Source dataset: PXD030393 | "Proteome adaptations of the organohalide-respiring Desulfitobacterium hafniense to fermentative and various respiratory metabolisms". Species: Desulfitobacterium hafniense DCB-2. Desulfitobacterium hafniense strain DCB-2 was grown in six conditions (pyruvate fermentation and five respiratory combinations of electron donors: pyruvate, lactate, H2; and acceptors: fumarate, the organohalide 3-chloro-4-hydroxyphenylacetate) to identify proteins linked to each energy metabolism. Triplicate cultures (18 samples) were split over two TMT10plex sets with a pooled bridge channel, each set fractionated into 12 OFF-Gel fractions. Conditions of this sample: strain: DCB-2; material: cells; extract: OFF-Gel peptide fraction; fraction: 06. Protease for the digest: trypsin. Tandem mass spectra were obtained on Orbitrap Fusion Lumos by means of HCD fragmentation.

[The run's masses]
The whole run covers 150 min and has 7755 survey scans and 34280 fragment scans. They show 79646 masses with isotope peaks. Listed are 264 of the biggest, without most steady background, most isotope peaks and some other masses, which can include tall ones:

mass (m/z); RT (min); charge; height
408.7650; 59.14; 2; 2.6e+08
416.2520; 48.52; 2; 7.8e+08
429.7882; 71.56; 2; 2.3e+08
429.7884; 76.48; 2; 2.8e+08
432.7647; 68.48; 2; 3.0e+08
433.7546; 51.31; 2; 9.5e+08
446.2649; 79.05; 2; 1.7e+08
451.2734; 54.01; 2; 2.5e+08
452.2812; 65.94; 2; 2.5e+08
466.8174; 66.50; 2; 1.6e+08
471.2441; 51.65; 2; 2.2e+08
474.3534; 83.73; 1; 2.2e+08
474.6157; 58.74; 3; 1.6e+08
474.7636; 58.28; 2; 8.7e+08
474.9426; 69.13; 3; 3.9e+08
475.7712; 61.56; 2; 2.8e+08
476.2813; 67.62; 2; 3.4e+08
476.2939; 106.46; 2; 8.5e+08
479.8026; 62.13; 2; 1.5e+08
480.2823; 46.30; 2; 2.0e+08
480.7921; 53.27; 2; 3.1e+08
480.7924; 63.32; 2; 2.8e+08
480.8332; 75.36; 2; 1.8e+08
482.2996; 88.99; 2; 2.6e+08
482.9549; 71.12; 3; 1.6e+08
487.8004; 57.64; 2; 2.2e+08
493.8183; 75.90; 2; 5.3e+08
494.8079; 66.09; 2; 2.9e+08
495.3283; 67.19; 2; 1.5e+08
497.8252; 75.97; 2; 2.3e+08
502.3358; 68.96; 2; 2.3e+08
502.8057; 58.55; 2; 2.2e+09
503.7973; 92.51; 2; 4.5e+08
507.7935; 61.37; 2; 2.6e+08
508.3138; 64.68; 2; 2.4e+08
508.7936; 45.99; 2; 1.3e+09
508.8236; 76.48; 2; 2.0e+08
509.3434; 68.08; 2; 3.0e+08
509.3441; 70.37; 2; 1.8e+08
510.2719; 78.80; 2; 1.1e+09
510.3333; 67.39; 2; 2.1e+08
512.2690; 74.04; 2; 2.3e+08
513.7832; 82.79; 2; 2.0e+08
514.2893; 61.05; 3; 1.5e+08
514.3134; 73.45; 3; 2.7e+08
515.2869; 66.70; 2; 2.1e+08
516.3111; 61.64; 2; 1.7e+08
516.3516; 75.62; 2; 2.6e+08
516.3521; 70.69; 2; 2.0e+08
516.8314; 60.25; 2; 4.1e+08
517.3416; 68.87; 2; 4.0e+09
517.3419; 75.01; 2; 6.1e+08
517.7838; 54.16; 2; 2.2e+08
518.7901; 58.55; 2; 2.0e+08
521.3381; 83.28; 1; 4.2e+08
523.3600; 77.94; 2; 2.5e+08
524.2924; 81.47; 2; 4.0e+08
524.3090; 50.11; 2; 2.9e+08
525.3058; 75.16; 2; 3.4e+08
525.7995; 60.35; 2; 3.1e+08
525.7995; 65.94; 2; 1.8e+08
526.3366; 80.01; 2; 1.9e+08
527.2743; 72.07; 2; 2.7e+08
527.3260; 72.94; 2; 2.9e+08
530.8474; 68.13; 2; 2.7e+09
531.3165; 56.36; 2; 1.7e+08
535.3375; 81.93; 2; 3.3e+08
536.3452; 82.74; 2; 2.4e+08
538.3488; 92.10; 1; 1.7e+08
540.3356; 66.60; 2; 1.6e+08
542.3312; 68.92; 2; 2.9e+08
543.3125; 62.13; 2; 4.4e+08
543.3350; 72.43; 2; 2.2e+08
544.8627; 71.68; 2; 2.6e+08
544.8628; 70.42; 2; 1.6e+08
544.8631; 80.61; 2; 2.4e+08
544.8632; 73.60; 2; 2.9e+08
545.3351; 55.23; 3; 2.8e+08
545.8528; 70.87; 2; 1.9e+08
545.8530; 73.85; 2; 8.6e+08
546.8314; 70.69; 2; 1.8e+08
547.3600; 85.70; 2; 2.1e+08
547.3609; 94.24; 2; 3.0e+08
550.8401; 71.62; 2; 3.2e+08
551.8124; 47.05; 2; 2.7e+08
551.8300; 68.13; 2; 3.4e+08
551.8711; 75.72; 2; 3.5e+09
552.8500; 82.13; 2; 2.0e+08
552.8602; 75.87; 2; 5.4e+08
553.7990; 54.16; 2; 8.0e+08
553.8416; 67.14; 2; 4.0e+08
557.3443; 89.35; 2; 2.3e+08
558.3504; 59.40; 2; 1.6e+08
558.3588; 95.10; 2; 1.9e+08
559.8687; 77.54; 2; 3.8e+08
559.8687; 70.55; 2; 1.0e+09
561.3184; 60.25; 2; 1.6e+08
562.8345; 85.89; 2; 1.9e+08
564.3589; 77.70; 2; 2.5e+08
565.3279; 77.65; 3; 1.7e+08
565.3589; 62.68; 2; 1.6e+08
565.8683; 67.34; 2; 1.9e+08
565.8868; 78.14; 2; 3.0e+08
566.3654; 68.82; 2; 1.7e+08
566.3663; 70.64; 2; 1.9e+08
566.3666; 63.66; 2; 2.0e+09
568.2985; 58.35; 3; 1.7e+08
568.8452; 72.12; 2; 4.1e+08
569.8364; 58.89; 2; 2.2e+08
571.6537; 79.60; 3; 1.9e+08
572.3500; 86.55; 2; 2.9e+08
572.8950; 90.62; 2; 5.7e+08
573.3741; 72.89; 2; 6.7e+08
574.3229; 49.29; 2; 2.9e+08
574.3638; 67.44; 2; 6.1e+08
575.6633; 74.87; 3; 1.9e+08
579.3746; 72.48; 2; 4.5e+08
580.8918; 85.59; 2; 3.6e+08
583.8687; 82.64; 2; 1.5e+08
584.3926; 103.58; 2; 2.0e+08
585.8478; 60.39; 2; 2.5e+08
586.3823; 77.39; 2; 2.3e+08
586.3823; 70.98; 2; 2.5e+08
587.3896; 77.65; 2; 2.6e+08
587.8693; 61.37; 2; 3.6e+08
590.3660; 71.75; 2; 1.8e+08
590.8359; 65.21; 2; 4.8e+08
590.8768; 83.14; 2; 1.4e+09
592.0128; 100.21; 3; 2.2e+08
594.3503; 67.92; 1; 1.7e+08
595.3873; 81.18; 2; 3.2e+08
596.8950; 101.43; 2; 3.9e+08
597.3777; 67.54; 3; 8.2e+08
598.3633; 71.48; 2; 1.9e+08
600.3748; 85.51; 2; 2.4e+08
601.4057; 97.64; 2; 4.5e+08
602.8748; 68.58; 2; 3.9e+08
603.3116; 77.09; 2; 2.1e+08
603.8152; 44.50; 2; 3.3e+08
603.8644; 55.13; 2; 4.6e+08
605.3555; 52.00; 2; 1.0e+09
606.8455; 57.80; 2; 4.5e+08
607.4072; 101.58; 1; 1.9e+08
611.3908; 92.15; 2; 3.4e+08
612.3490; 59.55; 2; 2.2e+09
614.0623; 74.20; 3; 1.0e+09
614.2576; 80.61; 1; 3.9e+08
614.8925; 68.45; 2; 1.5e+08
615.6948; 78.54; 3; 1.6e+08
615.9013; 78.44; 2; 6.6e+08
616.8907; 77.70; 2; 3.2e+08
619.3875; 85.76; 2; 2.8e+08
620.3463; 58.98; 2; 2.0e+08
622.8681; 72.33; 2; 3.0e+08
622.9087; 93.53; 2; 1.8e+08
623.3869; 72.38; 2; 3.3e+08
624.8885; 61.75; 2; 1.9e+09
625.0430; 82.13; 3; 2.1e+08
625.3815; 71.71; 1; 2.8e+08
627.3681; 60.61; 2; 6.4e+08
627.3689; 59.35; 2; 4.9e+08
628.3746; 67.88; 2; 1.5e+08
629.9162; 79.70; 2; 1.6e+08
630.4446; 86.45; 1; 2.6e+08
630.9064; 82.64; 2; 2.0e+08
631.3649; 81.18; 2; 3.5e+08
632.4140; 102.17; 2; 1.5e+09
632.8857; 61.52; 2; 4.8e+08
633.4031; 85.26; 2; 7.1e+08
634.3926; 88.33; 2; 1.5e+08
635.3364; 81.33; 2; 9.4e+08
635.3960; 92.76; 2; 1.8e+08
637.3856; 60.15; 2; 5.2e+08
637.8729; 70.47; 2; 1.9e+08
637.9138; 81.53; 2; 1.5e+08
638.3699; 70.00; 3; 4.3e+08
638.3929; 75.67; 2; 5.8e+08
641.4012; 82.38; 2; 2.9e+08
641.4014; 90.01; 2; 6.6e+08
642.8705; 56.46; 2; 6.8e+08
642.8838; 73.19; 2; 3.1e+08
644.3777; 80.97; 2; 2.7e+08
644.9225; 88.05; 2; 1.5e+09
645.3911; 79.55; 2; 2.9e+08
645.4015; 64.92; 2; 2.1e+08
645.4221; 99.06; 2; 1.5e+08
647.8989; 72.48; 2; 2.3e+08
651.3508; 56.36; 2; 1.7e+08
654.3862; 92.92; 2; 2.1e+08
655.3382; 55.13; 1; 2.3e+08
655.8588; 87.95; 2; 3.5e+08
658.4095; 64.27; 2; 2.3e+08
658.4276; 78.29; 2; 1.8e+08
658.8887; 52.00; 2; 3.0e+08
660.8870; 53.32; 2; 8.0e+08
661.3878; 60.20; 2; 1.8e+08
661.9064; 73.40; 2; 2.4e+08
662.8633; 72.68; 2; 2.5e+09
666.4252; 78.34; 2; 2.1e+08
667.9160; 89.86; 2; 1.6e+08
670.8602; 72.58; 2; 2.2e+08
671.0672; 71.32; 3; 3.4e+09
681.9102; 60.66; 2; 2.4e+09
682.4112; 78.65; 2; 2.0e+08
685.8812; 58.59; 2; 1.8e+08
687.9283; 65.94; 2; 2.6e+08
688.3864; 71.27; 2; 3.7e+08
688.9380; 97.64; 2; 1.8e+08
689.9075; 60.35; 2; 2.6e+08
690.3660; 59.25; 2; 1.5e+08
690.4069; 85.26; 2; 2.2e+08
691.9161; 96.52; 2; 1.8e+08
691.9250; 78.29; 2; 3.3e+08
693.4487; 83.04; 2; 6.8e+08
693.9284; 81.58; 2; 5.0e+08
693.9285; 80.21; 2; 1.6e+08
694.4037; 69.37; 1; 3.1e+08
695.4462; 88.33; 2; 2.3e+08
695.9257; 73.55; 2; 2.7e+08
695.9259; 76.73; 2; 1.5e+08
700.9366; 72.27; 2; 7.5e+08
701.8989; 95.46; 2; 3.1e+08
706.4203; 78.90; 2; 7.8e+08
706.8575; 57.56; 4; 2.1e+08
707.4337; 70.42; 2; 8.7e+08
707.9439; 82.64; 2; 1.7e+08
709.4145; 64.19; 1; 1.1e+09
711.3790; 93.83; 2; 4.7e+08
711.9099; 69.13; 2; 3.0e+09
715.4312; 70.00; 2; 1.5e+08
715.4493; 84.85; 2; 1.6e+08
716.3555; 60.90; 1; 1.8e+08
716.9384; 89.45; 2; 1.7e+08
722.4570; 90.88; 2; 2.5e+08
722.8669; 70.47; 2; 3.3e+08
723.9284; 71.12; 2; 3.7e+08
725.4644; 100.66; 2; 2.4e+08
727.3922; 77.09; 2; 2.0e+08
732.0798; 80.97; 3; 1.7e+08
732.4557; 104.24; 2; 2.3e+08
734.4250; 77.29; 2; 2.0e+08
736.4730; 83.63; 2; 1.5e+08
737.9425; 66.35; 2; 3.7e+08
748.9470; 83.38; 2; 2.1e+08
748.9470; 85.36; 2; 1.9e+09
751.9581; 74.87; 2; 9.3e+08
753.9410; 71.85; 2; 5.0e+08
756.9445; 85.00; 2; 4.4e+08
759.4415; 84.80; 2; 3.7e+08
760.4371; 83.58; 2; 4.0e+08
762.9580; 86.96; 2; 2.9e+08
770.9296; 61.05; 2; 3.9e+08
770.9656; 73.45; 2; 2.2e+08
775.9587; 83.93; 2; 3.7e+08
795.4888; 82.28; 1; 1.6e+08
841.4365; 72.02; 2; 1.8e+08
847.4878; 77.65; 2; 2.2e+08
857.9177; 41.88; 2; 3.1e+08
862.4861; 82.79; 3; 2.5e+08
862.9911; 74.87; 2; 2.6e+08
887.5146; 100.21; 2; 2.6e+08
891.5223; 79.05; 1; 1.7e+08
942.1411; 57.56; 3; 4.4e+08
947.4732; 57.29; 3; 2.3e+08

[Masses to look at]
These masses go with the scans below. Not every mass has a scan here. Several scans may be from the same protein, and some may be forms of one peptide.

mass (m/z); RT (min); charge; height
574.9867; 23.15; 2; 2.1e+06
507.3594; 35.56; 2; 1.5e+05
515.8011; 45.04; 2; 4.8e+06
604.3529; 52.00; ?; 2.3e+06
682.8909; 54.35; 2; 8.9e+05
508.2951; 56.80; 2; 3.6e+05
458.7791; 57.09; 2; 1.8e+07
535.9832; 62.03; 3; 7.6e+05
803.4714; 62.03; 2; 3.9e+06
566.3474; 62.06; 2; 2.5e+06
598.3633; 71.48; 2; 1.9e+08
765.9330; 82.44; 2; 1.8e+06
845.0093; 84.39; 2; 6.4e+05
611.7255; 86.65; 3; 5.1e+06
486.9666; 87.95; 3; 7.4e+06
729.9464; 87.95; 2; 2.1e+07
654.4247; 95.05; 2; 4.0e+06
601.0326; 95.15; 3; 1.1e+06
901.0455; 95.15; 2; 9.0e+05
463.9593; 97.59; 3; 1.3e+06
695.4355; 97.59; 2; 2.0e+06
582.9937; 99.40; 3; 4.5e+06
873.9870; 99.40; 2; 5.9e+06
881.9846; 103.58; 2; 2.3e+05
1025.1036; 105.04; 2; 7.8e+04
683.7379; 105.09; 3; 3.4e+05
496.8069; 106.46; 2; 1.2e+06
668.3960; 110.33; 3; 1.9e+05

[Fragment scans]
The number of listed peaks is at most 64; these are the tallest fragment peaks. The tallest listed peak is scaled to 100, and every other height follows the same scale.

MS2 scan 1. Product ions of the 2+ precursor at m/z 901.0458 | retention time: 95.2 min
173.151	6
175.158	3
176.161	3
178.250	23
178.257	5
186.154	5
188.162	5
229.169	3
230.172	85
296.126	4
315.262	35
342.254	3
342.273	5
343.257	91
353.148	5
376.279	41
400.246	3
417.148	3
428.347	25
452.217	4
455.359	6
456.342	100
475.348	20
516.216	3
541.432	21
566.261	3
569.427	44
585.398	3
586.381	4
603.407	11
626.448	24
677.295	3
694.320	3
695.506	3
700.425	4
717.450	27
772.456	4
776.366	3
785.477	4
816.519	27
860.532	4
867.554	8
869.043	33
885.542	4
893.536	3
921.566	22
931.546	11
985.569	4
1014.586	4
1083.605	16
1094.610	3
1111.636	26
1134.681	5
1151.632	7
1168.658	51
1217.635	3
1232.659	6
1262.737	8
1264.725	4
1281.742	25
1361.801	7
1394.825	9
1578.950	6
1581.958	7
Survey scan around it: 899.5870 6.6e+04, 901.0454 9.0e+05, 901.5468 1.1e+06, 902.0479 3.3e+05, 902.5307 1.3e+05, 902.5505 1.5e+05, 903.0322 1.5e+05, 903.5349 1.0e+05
First choice: (tmt)-LIIGPM(ox)DVNQVK(tmt) - very high
Fragment ions: 230.172 = intact tag | 315.262 = a1 | 343.257 = b1 | 376.279 = y1 | 417.148 = int. GPM(ox)D | 428.347 = a2 | 456.342 = b2 | 475.348 = y2 | 541.432 = a3 | 569.427 = b3 | 585.398 = y3-H2O | 586.381 = y3-NH3 | 603.407 = y3 | 626.448 = b4 | 700.425 = y4-NH3 | 717.450 = y4 | 816.519 = y5 | 869.043 = precursor-CH4SO++ | 921.566 = b7-CH4SO | 931.546 = y6 | 985.569 = b7 | 1014.586 = y7-CH4SO | 1111.636 = y8-CH4SO | 1134.681 = b9-CH4SO | 1168.658 = y9-CH4SO | 1232.659 = y9 | 1262.737 = b10-CH4SO | 1281.742 = y10-CH4SO | 1361.801 = b11-CH4SO | 1394.825 = y11-CH4SO

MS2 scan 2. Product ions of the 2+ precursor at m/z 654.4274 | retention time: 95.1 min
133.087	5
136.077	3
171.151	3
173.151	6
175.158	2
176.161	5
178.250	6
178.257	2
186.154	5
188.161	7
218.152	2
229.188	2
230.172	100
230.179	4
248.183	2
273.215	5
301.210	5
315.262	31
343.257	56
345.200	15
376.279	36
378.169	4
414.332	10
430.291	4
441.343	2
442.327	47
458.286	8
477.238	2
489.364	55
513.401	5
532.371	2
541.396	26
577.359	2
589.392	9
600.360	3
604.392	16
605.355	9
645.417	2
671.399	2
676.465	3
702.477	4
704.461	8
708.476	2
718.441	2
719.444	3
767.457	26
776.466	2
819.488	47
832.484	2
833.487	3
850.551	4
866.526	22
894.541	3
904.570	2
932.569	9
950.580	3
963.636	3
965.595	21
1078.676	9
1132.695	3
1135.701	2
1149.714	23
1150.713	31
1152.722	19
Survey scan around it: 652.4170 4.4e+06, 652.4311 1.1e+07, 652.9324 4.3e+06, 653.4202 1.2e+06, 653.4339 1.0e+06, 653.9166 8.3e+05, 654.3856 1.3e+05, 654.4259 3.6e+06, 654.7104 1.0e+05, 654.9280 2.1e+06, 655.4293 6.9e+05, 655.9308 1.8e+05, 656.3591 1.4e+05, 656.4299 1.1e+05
First choice: (tmt)-LVVYDIK(tmt) - very high
Fragment ions: 136.077 = Y immonium | 230.172 = intact tag | 315.262 = a1 | 343.257 = b1 | 376.279 = y1 | 378.169 = int. VYD | 414.332 = a2 | 442.327 = b2 | 477.238 = int. VVYD | 489.364 = y2 | 513.401 = a3 | 541.396 = b3 | 604.392 = y3 | 645.417 = precursor-H2O++ | 676.465 = a4 | 704.461 = b4 | 767.457 = y4 | 819.488 = b5 | 866.526 = y5 | 932.569 = b6 | 965.595 = y6

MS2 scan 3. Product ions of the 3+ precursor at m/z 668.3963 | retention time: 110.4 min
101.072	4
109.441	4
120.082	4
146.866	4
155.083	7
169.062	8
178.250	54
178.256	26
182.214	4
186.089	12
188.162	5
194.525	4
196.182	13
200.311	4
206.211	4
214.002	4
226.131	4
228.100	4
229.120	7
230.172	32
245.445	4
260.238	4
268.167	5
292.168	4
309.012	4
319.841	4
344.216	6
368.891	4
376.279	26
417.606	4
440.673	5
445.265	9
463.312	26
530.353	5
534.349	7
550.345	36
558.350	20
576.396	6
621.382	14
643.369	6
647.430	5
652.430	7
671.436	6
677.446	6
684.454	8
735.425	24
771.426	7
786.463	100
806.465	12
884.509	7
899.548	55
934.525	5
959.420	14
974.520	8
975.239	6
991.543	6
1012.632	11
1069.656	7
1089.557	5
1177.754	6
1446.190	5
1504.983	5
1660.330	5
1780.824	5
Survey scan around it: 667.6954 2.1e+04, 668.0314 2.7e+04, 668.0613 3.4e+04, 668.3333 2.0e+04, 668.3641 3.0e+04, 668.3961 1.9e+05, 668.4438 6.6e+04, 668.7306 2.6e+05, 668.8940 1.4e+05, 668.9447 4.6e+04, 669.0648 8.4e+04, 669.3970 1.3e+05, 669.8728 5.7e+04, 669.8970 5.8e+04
First choice: (tmt)-NTLLDLIGQANASSK(tmt) - very high
Fragment ions: 101.072 = Q immonium | 186.089 = int. GQ | 229.120 = int. LD | 230.172 = intact tag | 344.216 = b1 | 376.279 = y1 | 445.265 = b2 | 463.312 = y2 | 530.353 = a3 | 550.345 = y3 | 558.350 = b3 | 621.382 = y4 | 671.436 = b4 | 735.425 = y5 | 786.463 = b5 | 806.465 = y6 | 899.548 = b6 | 934.525 = y7 | 974.520 = y8-NH3 | 991.543 = y8 | 1012.632 = b7 | 1069.656 = b8

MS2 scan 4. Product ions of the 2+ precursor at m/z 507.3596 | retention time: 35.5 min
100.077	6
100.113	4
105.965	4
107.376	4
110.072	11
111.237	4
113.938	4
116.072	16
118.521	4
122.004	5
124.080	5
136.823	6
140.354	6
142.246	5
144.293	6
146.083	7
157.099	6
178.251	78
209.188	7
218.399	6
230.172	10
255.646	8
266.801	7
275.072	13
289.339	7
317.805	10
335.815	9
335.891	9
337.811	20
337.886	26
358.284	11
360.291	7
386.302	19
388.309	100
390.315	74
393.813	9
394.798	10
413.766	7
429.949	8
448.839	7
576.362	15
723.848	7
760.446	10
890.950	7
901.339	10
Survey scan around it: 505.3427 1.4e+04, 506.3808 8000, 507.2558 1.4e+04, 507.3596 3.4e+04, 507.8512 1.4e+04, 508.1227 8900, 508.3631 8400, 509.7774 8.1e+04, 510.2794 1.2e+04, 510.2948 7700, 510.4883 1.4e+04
First choice: unidentified

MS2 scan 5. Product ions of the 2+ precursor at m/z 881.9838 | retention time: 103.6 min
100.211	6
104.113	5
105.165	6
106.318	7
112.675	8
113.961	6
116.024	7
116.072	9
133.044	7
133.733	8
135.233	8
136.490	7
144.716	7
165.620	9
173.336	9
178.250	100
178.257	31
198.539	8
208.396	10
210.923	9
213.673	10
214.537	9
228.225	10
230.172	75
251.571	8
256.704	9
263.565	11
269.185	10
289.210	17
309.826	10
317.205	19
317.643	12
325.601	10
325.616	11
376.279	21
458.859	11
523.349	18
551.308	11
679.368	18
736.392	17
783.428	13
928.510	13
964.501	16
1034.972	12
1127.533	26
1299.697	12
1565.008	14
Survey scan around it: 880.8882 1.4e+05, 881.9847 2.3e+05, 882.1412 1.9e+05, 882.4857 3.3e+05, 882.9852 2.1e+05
First choice: (tmt)-SFSQGVEM(diox)IFK(tmt) - high
Fragment ions: 230.172 = intact tag | 289.210 = a1 | 317.205 = b1 | 376.279 = y1 | 523.349 = y2 | 551.308 = b3 | 679.368 = b4 | 736.392 = b5 | 928.510 = y5 | 964.501 = b7 | 1127.533 = b8 | 1299.697 = y9

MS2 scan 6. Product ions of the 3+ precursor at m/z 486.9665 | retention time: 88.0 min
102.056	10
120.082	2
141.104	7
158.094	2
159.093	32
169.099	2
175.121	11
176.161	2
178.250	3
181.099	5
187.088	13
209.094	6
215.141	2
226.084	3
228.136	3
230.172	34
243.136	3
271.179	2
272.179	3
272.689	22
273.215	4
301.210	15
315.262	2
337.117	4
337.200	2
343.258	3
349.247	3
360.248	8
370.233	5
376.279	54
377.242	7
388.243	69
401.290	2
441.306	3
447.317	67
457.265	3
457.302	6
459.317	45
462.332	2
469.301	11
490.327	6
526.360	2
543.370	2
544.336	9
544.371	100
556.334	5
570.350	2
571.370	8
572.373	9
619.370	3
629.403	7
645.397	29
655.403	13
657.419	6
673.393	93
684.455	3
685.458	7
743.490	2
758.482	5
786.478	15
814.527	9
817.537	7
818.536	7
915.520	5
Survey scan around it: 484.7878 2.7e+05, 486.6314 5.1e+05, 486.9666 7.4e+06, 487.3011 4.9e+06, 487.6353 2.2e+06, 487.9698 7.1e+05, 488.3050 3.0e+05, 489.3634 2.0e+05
First choice: (tmt)-ASVWIEPAK(tmt) - very high
Fragment ions: 102.056 = E immonium | 141.104 = int. PA-CO | 159.093 = W immonium | 169.099 = int. PA | 215.141 = int. IE-CO | 230.172 = intact tag | 243.136 = int. IE | 272.689 = y3++ | 273.215 = a1 | 301.210 = b1 | 360.248 = a2 | 370.233 = b2-H2O | 376.279 = y1 | 388.243 = b2 | 447.317 = y2 | 459.317 = a3 | 469.301 = b3-H2O | 526.360 = y3-H2O | 544.371 = y3 | 645.397 = a4 | 655.403 = y4-H2O | 673.393 = b4 | 758.482 = a5 | 786.478 = b5 | 915.520 = b6

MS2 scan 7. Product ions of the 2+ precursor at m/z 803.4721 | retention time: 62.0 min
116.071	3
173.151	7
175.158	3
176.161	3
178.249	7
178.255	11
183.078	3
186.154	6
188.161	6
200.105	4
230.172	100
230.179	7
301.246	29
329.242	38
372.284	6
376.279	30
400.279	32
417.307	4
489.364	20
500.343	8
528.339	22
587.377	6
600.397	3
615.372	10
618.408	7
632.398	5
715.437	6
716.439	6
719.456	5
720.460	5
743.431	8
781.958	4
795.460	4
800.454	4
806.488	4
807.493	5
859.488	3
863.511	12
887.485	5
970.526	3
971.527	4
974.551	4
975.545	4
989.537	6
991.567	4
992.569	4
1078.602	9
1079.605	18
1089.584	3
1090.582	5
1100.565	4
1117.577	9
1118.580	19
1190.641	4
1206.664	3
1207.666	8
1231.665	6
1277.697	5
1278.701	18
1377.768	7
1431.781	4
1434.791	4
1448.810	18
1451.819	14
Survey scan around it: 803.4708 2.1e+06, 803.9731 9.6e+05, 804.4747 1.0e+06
First choice: (tmt)-VAQSQGSTEIK(tmt) - very high
Fragment ions: 200.105 = int. AQ | 230.172 = intact tag | 301.246 = a1 | 329.242 = b1 | 372.284 = a2 | 376.279 = y1 | 400.279 = b2 | 489.364 = y2 | 500.343 = a3 | 528.339 = b3 | 587.377 = a4 | 600.397 = y3-H2O | 615.372 = b4 | 618.408 = y3 | 715.437 = a5 | 719.456 = y4 | 743.431 = b5 | 800.454 = b6 | 806.488 = y5 | 859.488 = a7 | 863.511 = y6 | 887.485 = b7 | 970.526 = b8-H2O | 971.527 = b8-H2O 13C | 974.551 = y7-NH3 | 975.545 = y7-NH3 13C | 991.567 = y7 | 992.569 = y7 13C | 1078.602 = y8 | 1089.584 = a9 | 1117.577 = b9 | 1206.664 = y9 | 1277.697 = y10

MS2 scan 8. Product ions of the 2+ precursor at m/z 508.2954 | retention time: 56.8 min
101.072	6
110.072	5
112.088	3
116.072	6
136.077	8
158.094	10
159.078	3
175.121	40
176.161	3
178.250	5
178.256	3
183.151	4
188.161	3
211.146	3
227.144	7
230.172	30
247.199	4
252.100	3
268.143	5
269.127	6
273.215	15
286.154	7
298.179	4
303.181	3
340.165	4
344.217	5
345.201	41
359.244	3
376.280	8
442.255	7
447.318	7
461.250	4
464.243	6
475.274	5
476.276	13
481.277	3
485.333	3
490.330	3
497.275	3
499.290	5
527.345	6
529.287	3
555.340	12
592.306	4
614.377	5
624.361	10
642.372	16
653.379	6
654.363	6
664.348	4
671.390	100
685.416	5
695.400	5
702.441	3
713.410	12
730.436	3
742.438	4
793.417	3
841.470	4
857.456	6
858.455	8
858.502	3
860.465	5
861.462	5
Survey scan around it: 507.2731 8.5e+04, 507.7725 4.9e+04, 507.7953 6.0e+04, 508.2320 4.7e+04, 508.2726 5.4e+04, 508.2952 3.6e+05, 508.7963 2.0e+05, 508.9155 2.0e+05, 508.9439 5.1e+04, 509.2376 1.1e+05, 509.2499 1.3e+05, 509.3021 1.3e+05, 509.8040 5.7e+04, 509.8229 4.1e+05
First choice: (tmt)-DPLSAQR - very high
Fragment ions: 101.072 = Q immonium | 112.088 = R-NH3 immonium | 158.094 = y1-NH3 | 159.078 = int. SA | 175.121 = y1 | 183.151 = int. PL-CO | 211.146 = int. PL | 230.172 = intact tag | 286.154 = y2-NH3 | 298.179 = int. PLS | 303.181 = y2 | 345.201 = b1 | 442.255 = b2 | 461.250 = y4 | 497.275 = int. PLSAQ | 499.290 = precursor-H2O++ | 527.345 = a3 | 555.340 = b3 | 614.377 = a4 | 624.361 = b4-H2O | 642.372 = b4 | 653.379 = y6-H2O | 654.363 = y6-NH3 | 671.390 = y6 | 685.416 = a5 | 695.400 = b5-H2O | 713.410 = b5 | 841.470 = b6

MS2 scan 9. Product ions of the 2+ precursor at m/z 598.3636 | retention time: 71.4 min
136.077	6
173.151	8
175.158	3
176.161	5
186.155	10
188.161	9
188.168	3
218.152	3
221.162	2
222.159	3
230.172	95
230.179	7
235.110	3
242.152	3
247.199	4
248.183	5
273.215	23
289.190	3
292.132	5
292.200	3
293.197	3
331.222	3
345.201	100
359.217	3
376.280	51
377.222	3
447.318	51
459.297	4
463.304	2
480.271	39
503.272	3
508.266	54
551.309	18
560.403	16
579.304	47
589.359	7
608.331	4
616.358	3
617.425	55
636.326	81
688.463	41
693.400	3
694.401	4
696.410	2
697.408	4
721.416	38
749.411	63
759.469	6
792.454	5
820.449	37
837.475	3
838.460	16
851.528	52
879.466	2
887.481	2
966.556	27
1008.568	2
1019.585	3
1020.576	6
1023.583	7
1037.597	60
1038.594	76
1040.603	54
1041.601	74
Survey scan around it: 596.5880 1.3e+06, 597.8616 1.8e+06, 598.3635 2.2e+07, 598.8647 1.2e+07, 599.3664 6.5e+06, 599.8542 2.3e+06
First choice: (tmt)-DYAGLAK(tmt) - very high
Fragment ions: 136.077 = Y immonium | 230.172 = intact tag | 235.110 = int. YA | 242.152 = int. AGL | 292.132 = int. YAG | 345.201 = b1 | 376.280 = y1 | 447.318 = y2 | 480.271 = a2 | 508.266 = b2 | 551.309 = a3 | 560.403 = y3 | 579.304 = b3 | 589.359 = precursor-H2O++ | 608.331 = a4 | 617.425 = y4 | 636.326 = b4 | 688.463 = y5 | 721.416 = a5 | 749.411 = b5 | 792.454 = a6 | 820.449 = b6 | 851.528 = y6

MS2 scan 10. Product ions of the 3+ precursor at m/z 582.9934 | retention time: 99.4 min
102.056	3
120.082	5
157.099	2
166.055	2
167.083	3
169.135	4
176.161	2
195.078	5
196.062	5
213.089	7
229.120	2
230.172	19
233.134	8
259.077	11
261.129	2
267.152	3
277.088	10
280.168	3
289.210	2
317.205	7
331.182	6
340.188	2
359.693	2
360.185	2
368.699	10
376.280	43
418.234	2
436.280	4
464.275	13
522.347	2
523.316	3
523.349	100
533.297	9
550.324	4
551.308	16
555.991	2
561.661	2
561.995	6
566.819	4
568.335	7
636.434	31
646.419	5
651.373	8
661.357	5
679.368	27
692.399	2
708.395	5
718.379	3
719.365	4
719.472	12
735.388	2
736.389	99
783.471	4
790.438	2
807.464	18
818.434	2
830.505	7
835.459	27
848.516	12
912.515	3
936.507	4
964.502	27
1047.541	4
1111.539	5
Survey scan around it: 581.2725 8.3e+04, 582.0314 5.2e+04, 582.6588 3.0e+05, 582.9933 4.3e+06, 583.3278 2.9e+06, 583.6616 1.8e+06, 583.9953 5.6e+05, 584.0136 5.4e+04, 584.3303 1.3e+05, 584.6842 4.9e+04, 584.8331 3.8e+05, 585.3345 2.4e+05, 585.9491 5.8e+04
Relative to scan 5, the neutral mass is about 15.99 Da lighter. Shared peaks include that scan's b1, b3, b4, b5, b7, y1 and y2. Shifted by that mass: scan 5's b8 to 1111.539, y5 to 912.515.
First choice: (tmt)-SFSQGVEM(ox)IFK(tmt) - very high
Fragment ions: 102.056 = E immonium | 120.082 = F immonium | 157.099 = int. GV | 229.120 = int. VE | 230.172 = intact tag | 233.134 = int. M(ox)I-CO | 259.077 = int. EM(ox)-H2O | 261.129 = int. M(ox)I | 277.088 = int. EM(ox) | 289.210 = a1 | 317.205 = b1 | 376.280 = y1 | 436.280 = a2 | 464.275 = b2 | 523.316 = a3 | 523.349 = y2 | 533.297 = b3-H2O | 551.308 = b3 | 561.661 = precursor-CH4SO+++ | 636.434 = y3 | 651.373 = a4 | 661.357 = b4-H2O | 679.368 = b4 | 708.395 = a5 | 718.379 = b5-H2O | 719.365 = b5-NH3 | 719.472 = y4-CH4SO | 736.389 = b5 | 783.471 = y4 | 807.464 = a6 | 818.434 = b6-NH3 | 835.459 = b6 | 848.516 = y5-CH4SO | 912.515 = y5 | 936.507 = a7 | 964.502 = b7 | 1047.541 = b8-CH4SO | 1111.539 = b8

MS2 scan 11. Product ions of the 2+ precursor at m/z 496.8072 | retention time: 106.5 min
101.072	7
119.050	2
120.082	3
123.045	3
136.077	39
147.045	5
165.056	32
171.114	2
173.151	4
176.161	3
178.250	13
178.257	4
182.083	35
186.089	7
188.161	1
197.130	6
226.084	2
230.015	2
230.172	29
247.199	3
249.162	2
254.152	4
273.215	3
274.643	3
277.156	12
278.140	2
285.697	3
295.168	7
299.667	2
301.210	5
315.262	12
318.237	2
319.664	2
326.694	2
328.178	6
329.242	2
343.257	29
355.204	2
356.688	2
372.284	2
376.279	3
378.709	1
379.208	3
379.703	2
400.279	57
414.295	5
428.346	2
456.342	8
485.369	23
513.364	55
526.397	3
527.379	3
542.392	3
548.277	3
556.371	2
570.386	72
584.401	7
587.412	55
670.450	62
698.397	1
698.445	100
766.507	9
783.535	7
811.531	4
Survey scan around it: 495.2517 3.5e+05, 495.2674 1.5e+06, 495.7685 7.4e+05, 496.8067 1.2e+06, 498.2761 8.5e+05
First choice: (tmt)-LGLGQLY - very high
Fragment ions: 101.072 = Q immonium | 136.077 = Y immonium | 171.114 = int. GL | 182.083 = y1 | 186.089 = int. GQ | 230.172 = intact tag | 277.156 = y2-H2O | 295.168 = y2 | 315.262 = a1 | 343.257 = b1 | 372.284 = a2 | 400.279 = b2 | 485.369 = a3 | 513.364 = b3 | 542.392 = a4 | 570.386 = b4 | 670.450 = a5 | 698.445 = b5 | 783.535 = a6 | 811.531 = b6

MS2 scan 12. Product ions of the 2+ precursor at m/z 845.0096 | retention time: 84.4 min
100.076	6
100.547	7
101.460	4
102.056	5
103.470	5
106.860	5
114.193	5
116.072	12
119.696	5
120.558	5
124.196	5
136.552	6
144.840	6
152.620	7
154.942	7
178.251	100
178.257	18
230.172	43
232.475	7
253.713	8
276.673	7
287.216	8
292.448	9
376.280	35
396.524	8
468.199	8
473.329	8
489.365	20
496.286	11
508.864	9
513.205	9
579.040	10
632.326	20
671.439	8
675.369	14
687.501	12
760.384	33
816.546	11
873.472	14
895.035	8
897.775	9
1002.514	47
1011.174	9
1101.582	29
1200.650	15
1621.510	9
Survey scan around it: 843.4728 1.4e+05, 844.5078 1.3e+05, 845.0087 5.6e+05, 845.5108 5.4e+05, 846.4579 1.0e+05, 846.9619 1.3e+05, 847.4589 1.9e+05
First choice: (tmt)-SSNNAGIEVVIK(tmt) - very high
Fragment ions: 102.056 = E immonium | 230.172 = intact tag | 376.280 = y1 | 489.365 = y2 | 632.326 = b4 | 687.501 = y4 | 760.384 = b6 | 816.546 = y5 | 873.472 = b7 | 1002.514 = b8 | 1101.582 = b9 | 1200.650 = b10

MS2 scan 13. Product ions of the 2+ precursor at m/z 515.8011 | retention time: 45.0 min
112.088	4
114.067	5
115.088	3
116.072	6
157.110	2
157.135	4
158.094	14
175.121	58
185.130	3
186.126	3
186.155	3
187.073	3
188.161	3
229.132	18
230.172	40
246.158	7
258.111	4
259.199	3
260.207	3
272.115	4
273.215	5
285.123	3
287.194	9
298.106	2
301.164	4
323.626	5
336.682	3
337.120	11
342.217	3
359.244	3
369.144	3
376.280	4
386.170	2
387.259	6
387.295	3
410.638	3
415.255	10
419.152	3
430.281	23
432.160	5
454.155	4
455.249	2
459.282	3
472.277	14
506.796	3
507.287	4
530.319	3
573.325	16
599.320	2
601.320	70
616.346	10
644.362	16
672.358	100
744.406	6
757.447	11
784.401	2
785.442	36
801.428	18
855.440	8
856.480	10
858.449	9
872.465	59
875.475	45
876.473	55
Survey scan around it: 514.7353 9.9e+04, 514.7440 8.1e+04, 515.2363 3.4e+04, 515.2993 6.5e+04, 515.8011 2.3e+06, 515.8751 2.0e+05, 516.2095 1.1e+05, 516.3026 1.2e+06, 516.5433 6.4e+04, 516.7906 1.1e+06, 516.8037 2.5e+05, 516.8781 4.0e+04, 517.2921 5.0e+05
First choice: (tmt)-GQGEAIAR - very high
Fragment ions: 112.088 = R-NH3 immonium | 157.110 = y1-H2O | 157.135 = int. AI-CO | 158.094 = y1-NH3 | 175.121 = y1 | 185.130 = int. AI | 187.073 = int. GE | 229.132 = y2-NH3 | 230.172 = intact tag | 246.158 = y2 | 258.111 = int. GEA | 259.199 = a1 | 287.194 = b1 | 342.217 = y3-NH3 | 359.244 = y3 | 386.170 = int. QGEA | 387.259 = a2 | 415.255 = b2 | 430.281 = y4 | 455.249 = b3-NH3 | 472.277 = b3 | 506.796 = precursor-H2O++ | 507.287 = precursor-NH3++ | 573.325 = a4 | 599.320 = y6-NH3 | 601.320 = b4 | 616.346 = y6 | 644.362 = a5 | 672.358 = b5 | 744.406 = y7 | 757.447 = a6 | 785.442 = b6 | 856.480 = b7

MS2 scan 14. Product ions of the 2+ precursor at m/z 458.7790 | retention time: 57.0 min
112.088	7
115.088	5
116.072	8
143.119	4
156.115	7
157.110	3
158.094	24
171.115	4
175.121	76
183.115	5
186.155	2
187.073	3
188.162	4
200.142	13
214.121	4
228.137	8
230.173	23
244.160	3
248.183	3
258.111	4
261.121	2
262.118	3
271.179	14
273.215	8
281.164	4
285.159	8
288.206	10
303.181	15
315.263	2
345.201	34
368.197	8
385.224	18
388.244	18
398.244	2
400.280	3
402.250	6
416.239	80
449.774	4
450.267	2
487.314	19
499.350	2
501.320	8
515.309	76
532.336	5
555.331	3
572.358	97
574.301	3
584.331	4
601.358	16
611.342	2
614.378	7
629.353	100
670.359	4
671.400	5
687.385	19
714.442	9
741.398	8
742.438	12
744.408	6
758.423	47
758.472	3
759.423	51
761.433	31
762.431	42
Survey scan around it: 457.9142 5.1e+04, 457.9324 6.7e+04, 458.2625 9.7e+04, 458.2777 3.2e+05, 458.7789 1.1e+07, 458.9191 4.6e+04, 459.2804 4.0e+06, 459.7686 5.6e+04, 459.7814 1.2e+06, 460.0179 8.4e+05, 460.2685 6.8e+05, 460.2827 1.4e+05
First choice: (tmt)-IGVDGAR - high
Fragment ions: 112.088 = R-NH3 immonium | 157.110 = y1-H2O | 158.094 = y1-NH3 | 175.121 = y1 | 230.173 = intact tag | 303.181 = y3 | 315.263 = a1 | 400.280 = b2 | 449.774 = precursor-H2O++ | 450.267 = precursor-NH3++ | 499.350 = b3 | 574.301 = y6 | 614.378 = b4 | 671.400 = b5 | 714.442 = a6 | 742.438 = b6

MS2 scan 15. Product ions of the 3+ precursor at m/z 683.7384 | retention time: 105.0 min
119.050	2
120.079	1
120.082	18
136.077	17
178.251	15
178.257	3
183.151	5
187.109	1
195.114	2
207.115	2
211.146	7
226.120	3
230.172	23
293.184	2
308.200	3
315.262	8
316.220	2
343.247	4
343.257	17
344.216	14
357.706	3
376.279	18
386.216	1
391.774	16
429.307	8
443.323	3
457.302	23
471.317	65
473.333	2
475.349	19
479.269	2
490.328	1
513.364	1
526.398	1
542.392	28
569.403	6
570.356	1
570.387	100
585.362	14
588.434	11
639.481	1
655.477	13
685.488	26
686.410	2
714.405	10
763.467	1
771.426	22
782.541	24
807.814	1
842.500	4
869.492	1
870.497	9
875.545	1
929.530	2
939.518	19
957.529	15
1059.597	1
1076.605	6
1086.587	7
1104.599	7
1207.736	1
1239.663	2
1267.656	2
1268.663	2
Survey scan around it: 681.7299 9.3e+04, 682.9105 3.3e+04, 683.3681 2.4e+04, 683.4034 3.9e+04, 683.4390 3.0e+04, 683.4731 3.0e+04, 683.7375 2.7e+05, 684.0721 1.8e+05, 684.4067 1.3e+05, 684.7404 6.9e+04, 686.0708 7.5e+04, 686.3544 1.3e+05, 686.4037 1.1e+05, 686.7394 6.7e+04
First choice: (tmt)-NIQEGVSFYPPLVK(tmt) - very high
Fragment ions: 120.082 = F immonium | 136.077 = Y immonium | 183.151 = int. PL-CO | 187.109 = int. VS | 195.114 = int. PP | 211.146 = int. PL | 230.172 = intact tag | 308.200 = int. PPL | 316.220 = a1 | 343.247 = y4++ | 344.216 = b1 | 376.279 = y1 | 391.774 = y5++ | 429.307 = a2 | 457.302 = b2 | 475.349 = y2 | 585.362 = b3 | 588.434 = y3 | 685.488 = y4 | 686.410 = a4 | 714.405 = b4 | 771.426 = b5 | 782.541 = y5 | 842.500 = a6 | 870.497 = b6 | 929.530 = a7 | 939.518 = b7-H2O | 957.529 = b7 | 1076.605 = a8 | 1086.587 = b8-H2O | 1104.599 = b8 | 1239.663 = a9 | 1267.656 = b9 | 1268.663 = b9 13C

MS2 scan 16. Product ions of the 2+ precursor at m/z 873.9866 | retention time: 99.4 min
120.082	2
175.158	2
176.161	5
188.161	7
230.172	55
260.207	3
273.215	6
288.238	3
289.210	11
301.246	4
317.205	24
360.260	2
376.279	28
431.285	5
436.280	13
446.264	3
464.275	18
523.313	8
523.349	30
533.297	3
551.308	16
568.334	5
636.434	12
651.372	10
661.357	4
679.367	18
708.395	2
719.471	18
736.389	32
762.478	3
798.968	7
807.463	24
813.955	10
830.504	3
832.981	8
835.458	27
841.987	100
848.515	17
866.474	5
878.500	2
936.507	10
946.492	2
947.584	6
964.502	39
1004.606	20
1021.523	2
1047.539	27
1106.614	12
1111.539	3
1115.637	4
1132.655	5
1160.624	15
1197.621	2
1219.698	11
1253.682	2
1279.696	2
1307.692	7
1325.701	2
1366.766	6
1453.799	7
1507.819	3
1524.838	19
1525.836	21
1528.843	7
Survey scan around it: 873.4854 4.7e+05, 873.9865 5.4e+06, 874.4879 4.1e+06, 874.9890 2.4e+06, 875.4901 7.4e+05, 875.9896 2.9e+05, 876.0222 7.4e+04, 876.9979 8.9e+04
The same neutral mass as scan 10, at another charge and at about the same time. Shared peaks include scan 10's b4, b5, b6, b7, b8, y1, y2 and y3.
First choice: (tmt)-SFSQGVEM(ox)IFK(tmt) - very high
Fragment ions: 120.082 = F immonium | 230.172 = intact tag | 289.210 = a1 | 317.205 = b1 | 376.279 = y1 | 436.280 = a2 | 446.264 = b2-H2O | 464.275 = b2 | 523.313 = a3 | 523.349 = y2 | 533.297 = b3-H2O | 551.308 = b3 | 636.434 = y3 | 651.372 = a4 | 661.357 = b4-H2O | 679.367 = b4 | 708.395 = a5 | 719.471 = y4-CH4SO | 736.389 = b5 | 807.463 = a6 | 835.458 = b6 | 841.987 = precursor-CH4SO++ | 848.515 = y5-CH4SO | 936.507 = a7 | 946.492 = b7-H2O | 947.584 = y6-CH4SO | 964.502 = b7 | 1004.606 = y7-CH4SO | 1047.539 = b8-CH4SO | 1111.539 = b8 | 1160.624 = b9-CH4SO | 1219.698 = y9-CH4SO | 1307.692 = b10-CH4SO | 1366.766 = y10-CH4SO

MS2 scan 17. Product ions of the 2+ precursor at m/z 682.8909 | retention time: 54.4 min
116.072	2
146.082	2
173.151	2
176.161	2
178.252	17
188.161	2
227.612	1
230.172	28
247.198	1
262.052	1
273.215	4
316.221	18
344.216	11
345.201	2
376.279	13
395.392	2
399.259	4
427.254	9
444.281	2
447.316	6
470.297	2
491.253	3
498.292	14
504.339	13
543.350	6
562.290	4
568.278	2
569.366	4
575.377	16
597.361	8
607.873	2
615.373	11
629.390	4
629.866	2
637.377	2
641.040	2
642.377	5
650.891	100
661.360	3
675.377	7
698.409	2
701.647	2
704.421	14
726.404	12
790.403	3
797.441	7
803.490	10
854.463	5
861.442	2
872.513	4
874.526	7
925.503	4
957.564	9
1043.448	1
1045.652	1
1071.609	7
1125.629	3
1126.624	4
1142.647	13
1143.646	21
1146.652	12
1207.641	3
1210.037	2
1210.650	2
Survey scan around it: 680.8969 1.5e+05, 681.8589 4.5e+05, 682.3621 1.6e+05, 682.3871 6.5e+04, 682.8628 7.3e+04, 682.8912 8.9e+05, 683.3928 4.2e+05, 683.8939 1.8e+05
First choice: (tmt)-NM(ox)AVEAGAK(tmt) - very high
Fragment ions: 230.172 = intact tag | 316.221 = a1 | 344.216 = b1 | 376.279 = y1 | 427.254 = b2-CH4SO | 447.316 = y2 | 491.253 = b2 | 498.292 = b3-CH4SO | 504.339 = y3 | 562.290 = b3 | 575.377 = y4 | 597.361 = b4-CH4SO | 650.891 = precursor-CH4SO++ | 661.360 = b4 | 704.421 = y5 | 726.404 = b5-CH4SO | 790.403 = b5 | 797.441 = b6-CH4SO | 803.490 = y6 | 854.463 = b7-CH4SO | 861.442 = b6 | 874.526 = y7 | 925.503 = b8-CH4SO | 957.564 = y8-CH4SO

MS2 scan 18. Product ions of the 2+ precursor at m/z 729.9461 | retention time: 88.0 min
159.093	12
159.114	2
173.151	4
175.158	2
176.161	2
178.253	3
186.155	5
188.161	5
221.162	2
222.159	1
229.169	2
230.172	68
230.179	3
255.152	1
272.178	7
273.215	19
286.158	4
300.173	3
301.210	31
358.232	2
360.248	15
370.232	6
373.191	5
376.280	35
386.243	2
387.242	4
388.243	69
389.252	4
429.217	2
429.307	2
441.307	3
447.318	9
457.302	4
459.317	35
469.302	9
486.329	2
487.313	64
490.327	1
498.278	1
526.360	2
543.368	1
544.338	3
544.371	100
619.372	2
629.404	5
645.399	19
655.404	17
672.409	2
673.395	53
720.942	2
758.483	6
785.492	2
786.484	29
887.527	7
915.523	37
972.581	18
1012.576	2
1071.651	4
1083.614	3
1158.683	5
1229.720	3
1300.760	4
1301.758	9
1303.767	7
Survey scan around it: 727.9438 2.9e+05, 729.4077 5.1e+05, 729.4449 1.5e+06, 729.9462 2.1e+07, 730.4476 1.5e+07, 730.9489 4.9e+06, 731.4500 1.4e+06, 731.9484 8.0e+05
The same neutral mass as scan 6, at another charge and at about the same time. The peaks in common include scan 6's b1, b2, b4, b5, b6, y1, y2 and y3.
First choice: (tmt)-ASVWIEPAK(tmt) - very high
Fragment ions: 159.093 = W immonium | 230.172 = intact tag | 272.178 = int. WI-CO | 273.215 = a1 | 286.158 = int. VW | 300.173 = int. WI | 301.210 = b1 | 360.248 = a2 | 370.232 = b2-H2O | 373.191 = int. SVW | 376.280 = y1 | 388.243 = b2 | 429.217 = int. WIE | 429.307 = y2-H2O | 447.318 = y2 | 459.317 = a3 | 469.302 = b3-H2O | 487.313 = b3 | 526.360 = y3-H2O | 544.371 = y3 | 645.399 = a4 | 655.404 = y4-H2O | 673.395 = b4 | 720.942 = precursor-H2O++ | 758.483 = a5 | 786.484 = b5 | 887.527 = a6 | 915.523 = b6 | 972.581 = y6 | 1012.576 = b7 | 1071.651 = y7 | 1083.614 = b8 | 1158.683 = y8

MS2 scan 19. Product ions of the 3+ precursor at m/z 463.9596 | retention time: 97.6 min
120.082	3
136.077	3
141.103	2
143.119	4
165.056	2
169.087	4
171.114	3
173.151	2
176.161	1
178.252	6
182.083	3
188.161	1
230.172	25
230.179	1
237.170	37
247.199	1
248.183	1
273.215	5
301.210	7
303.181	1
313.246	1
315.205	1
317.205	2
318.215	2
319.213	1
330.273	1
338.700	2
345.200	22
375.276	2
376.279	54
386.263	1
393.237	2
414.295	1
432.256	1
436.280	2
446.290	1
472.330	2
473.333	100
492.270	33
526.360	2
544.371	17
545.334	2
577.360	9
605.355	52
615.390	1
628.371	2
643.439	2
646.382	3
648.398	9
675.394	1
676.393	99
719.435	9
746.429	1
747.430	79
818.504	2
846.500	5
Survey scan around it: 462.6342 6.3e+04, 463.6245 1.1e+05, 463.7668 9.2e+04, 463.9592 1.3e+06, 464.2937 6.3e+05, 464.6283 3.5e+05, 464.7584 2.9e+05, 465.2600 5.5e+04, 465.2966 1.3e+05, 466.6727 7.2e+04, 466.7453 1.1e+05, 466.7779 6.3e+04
First choice: (tmt)-DFLAAVAPK(tmt) - very high
Fragment ions: 120.082 = F immonium | 143.119 = int. AV-CO | 171.114 = int. AV | 230.172 = intact tag | 237.170 = y2++ | 317.205 = a1 | 345.200 = b1 | 376.279 = y1 | 473.333 = y2 | 492.270 = b2 | 526.360 = y3-H2O | 544.371 = y3 | 577.360 = a3 | 605.355 = b3 | 643.439 = y4 | 648.398 = a4 | 676.393 = b4 | 719.435 = a5 | 747.430 = b5 | 818.504 = a6 | 846.500 = b6

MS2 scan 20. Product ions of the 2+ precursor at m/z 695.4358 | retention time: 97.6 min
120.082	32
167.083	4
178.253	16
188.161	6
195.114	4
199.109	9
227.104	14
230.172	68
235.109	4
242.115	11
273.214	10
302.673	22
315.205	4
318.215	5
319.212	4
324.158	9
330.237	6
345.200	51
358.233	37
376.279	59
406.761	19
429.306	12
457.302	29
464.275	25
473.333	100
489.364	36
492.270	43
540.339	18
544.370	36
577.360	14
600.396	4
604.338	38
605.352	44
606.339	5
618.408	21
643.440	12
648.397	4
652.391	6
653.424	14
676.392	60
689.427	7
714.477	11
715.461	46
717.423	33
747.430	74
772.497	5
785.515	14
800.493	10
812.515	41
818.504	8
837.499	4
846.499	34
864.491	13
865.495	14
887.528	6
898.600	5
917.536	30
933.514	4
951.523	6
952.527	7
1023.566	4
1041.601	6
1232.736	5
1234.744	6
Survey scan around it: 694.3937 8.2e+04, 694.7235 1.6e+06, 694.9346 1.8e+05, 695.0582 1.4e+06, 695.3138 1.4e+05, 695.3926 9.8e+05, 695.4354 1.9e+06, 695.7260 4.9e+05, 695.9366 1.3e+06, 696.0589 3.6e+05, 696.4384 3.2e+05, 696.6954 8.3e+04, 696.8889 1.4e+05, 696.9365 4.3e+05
The same neutral mass as scan 19, at another charge and at about the same time. Recurring here: that scan's b3, b4, b5, b6, y1, y2, y3 and y4.
First choice: (tmt)-DFLAAVAPK(tmt) - very high
Fragment ions: 120.082 = F immonium | 230.172 = intact tag | 345.200 = b1 | 376.279 = y1 | 464.275 = a2 | 473.333 = y2 | 492.270 = b2 | 544.370 = y3 | 577.360 = a3 | 605.352 = b3 | 643.440 = y4 | 648.397 = a4 | 676.392 = b4 | 714.477 = y5 | 747.430 = b5 | 785.515 = y6 | 818.504 = a6 | 846.499 = b6 | 898.600 = y7 | 917.536 = b7

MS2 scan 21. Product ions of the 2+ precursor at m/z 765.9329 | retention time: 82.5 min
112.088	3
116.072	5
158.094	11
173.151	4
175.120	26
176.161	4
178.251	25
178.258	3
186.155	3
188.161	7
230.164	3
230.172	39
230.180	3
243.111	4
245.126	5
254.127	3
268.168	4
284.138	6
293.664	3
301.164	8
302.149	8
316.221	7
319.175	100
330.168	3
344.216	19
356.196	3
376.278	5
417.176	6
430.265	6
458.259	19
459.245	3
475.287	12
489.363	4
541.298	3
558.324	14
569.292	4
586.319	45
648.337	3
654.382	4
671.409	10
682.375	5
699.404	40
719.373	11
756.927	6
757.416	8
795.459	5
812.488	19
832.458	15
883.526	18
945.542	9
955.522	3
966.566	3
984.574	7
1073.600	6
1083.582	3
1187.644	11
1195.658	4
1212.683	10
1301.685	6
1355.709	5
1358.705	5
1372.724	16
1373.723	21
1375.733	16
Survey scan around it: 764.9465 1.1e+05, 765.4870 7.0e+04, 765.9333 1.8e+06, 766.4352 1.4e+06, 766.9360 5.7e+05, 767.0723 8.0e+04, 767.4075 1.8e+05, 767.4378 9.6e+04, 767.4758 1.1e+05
First choice: (tmt)-NNQIIATLDGSR - very high
Fragment ions: 112.088 = R-NH3 immonium | 158.094 = y1-NH3 | 175.120 = y1 | 230.172 = intact tag | 243.111 = int. NQ | 245.126 = y2-NH3 | 301.164 = y3-H2O | 302.149 = y3-NH3 | 316.221 = a1 | 319.175 = y3 | 330.168 = int. TLD | 344.216 = b1 | 356.196 = int. NQI | 417.176 = y4-NH3 | 430.265 = a2 | 458.259 = b2 | 558.324 = a3 | 569.292 = b3-NH3 | 586.319 = b3 | 648.337 = y6 | 671.409 = a4 | 682.375 = b4-NH3 | 699.404 = b4 | 719.373 = y7 | 756.927 = precursor-H2O++ | 757.416 = precursor-NH3++ | 795.459 = b5-NH3 | 812.488 = b5 | 832.458 = y8 | 883.526 = b6 | 945.542 = y9 | 966.566 = b7-H2O | 984.574 = b7 | 1073.600 = y10 | 1187.644 = y11 | 1195.658 = b9-NH3 | 1212.683 = b9

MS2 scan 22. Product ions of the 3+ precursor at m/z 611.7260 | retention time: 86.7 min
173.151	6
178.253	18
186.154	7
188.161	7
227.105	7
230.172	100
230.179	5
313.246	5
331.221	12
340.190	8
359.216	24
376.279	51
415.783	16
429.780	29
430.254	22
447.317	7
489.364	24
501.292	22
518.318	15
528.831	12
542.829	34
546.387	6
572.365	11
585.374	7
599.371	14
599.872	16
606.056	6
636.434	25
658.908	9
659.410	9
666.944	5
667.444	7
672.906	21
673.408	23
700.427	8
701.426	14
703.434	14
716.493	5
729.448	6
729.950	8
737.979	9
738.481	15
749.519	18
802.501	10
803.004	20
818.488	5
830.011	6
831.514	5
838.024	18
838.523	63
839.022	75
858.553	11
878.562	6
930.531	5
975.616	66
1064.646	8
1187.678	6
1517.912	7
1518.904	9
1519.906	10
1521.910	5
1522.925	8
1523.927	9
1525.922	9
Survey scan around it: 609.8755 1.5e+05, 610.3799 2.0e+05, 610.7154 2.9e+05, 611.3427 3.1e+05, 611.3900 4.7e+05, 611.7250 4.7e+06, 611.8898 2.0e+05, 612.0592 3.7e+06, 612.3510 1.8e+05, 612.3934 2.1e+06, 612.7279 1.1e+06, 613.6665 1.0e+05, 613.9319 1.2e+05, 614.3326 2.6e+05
First choice: (tmt)-EAAK(tmt)PELFIK(tmt) - very high
Fragment ions: 230.172 = intact tag | 331.221 = a1 | 340.190 = int. PEL | 359.216 = b1 | 376.279 = y1 | 429.780 = b4++ | 430.254 = b2 | 489.364 = y2 | 501.292 = b3 | 542.829 = b6++ | 599.371 = b7++ | 599.872 = b7++ 13C | 606.056 = precursor-NH3+++ | 636.434 = y3 | 666.944 = y7++ | 667.444 = y7++ 13C | 672.906 = b8++ | 673.408 = b8++ 13C | 729.448 = b9++ | 729.950 = b9++ 13C | 737.979 = y9++ | 738.481 = y9++ 13C | 749.519 = y4 | 858.553 = b4 | 878.562 = y5 | 975.616 = y6

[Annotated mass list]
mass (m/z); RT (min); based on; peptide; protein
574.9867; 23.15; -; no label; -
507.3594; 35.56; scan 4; no label; -
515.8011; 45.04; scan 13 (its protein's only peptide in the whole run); (tmt)-GQGEAIAR; accA (rests on one peptide)
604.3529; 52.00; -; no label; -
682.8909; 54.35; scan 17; (tmt)-NM(ox)AVEAGAK(tmt); leuC
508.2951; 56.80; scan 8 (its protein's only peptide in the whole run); (tmt)-DPLSAQR; miaA (rests on one peptide)
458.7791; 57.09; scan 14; (tmt)-IGVDGAR; leuC
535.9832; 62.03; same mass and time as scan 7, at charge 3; (tmt)-VAQSQGSTEIK(tmt); nuoN
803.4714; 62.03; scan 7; (tmt)-VAQSQGSTEIK(tmt); nuoN
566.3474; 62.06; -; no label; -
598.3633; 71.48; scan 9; (tmt)-DYAGLAK(tmt); nuoN
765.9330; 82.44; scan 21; (tmt)-NNQIIATLDGSR; Uncharacterized protein (B8FRR3)
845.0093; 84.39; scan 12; (tmt)-SSNNAGIEVVIK(tmt); Uncharacterized protein (B8FRR3)
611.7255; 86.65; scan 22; (tmt)-EAAK(tmt)PELFIK(tmt); Uncharacterized protein (B8G0P6)
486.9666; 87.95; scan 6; (tmt)-ASVWIEPAK(tmt); Uncharacterized protein (B8G0P6)
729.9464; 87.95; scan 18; (tmt)-ASVWIEPAK(tmt); Uncharacterized protein (B8G0P6)
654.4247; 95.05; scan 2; (tmt)-LVVYDIK(tmt); Uncharacterized protein (B8FRR3)
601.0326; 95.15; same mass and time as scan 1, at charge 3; (tmt)-LIIGPM(ox)DVNQVK(tmt); Phosphodiester glycosidase domain-containing protein (B8FX84)
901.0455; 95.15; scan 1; (tmt)-LIIGPM(ox)DVNQVK(tmt); Phosphodiester glycosidase domain-containing protein (B8FX84)
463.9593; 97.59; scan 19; (tmt)-DFLAAVAPK(tmt); Beta-lactamase domain protein (B8FZX1)
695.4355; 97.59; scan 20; (tmt)-DFLAAVAPK(tmt); Beta-lactamase domain protein (B8FZX1)
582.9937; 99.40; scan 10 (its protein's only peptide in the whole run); (tmt)-SFSQGVEM(ox)IFK(tmt); grpE (rests on one peptide)
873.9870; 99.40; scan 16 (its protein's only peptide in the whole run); (tmt)-SFSQGVEM(ox)IFK(tmt); grpE (rests on one peptide)
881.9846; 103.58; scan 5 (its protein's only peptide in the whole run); (tmt)-SFSQGVEM(diox)IFK(tmt); grpE (rests on one peptide)
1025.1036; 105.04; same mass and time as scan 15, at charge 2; (tmt)-NIQEGVSFYPPLVK(tmt); Phosphodiester glycosidase domain-containing protein (B8FX84)
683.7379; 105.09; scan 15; (tmt)-NIQEGVSFYPPLVK(tmt); Phosphodiester glycosidase domain-containing protein (B8FX84)
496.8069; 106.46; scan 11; (tmt)-LGLGQLY; mfd
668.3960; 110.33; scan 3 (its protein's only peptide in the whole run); (tmt)-NTLLDLIGQANASSK(tmt); TIGR02677 family protein (B8FRF5) (rests on one peptide)

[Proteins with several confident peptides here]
- Scans 1 and 15: 2 peptides of Phosphodiester glycosidase domain-containing protein (Dhaf_2779, B8FX84). These scans cover residues 196-207 and 210-223 of its 322 residues.
- Scans 2, 12 and 21: 3 peptides of Uncharacterized protein (Dhaf_3807, B8FRR3). These scans cover residues 154-165, 260-271 and 290-296 of its 342 residues.
- Scans 6, 18 and 22: 2 peptides of Uncharacterized protein (Dhaf_0247, B8G0P6). These scans cover residues 46-54 and 165-174 of its 489 residues.
- Scans 7 and 9: 2 peptides of NADH-quinone oxidoreductase subunit N (nuoN, B8FRJ7). These scans cover residues 363-380 of its 496 residues.
- Scans 14 and 17: 2 peptides of 3-isopropylmalate dehydratase large subunit (leuC, Q24XT4). These scans cover residues 187-193 and 217-225 of its 421 residues.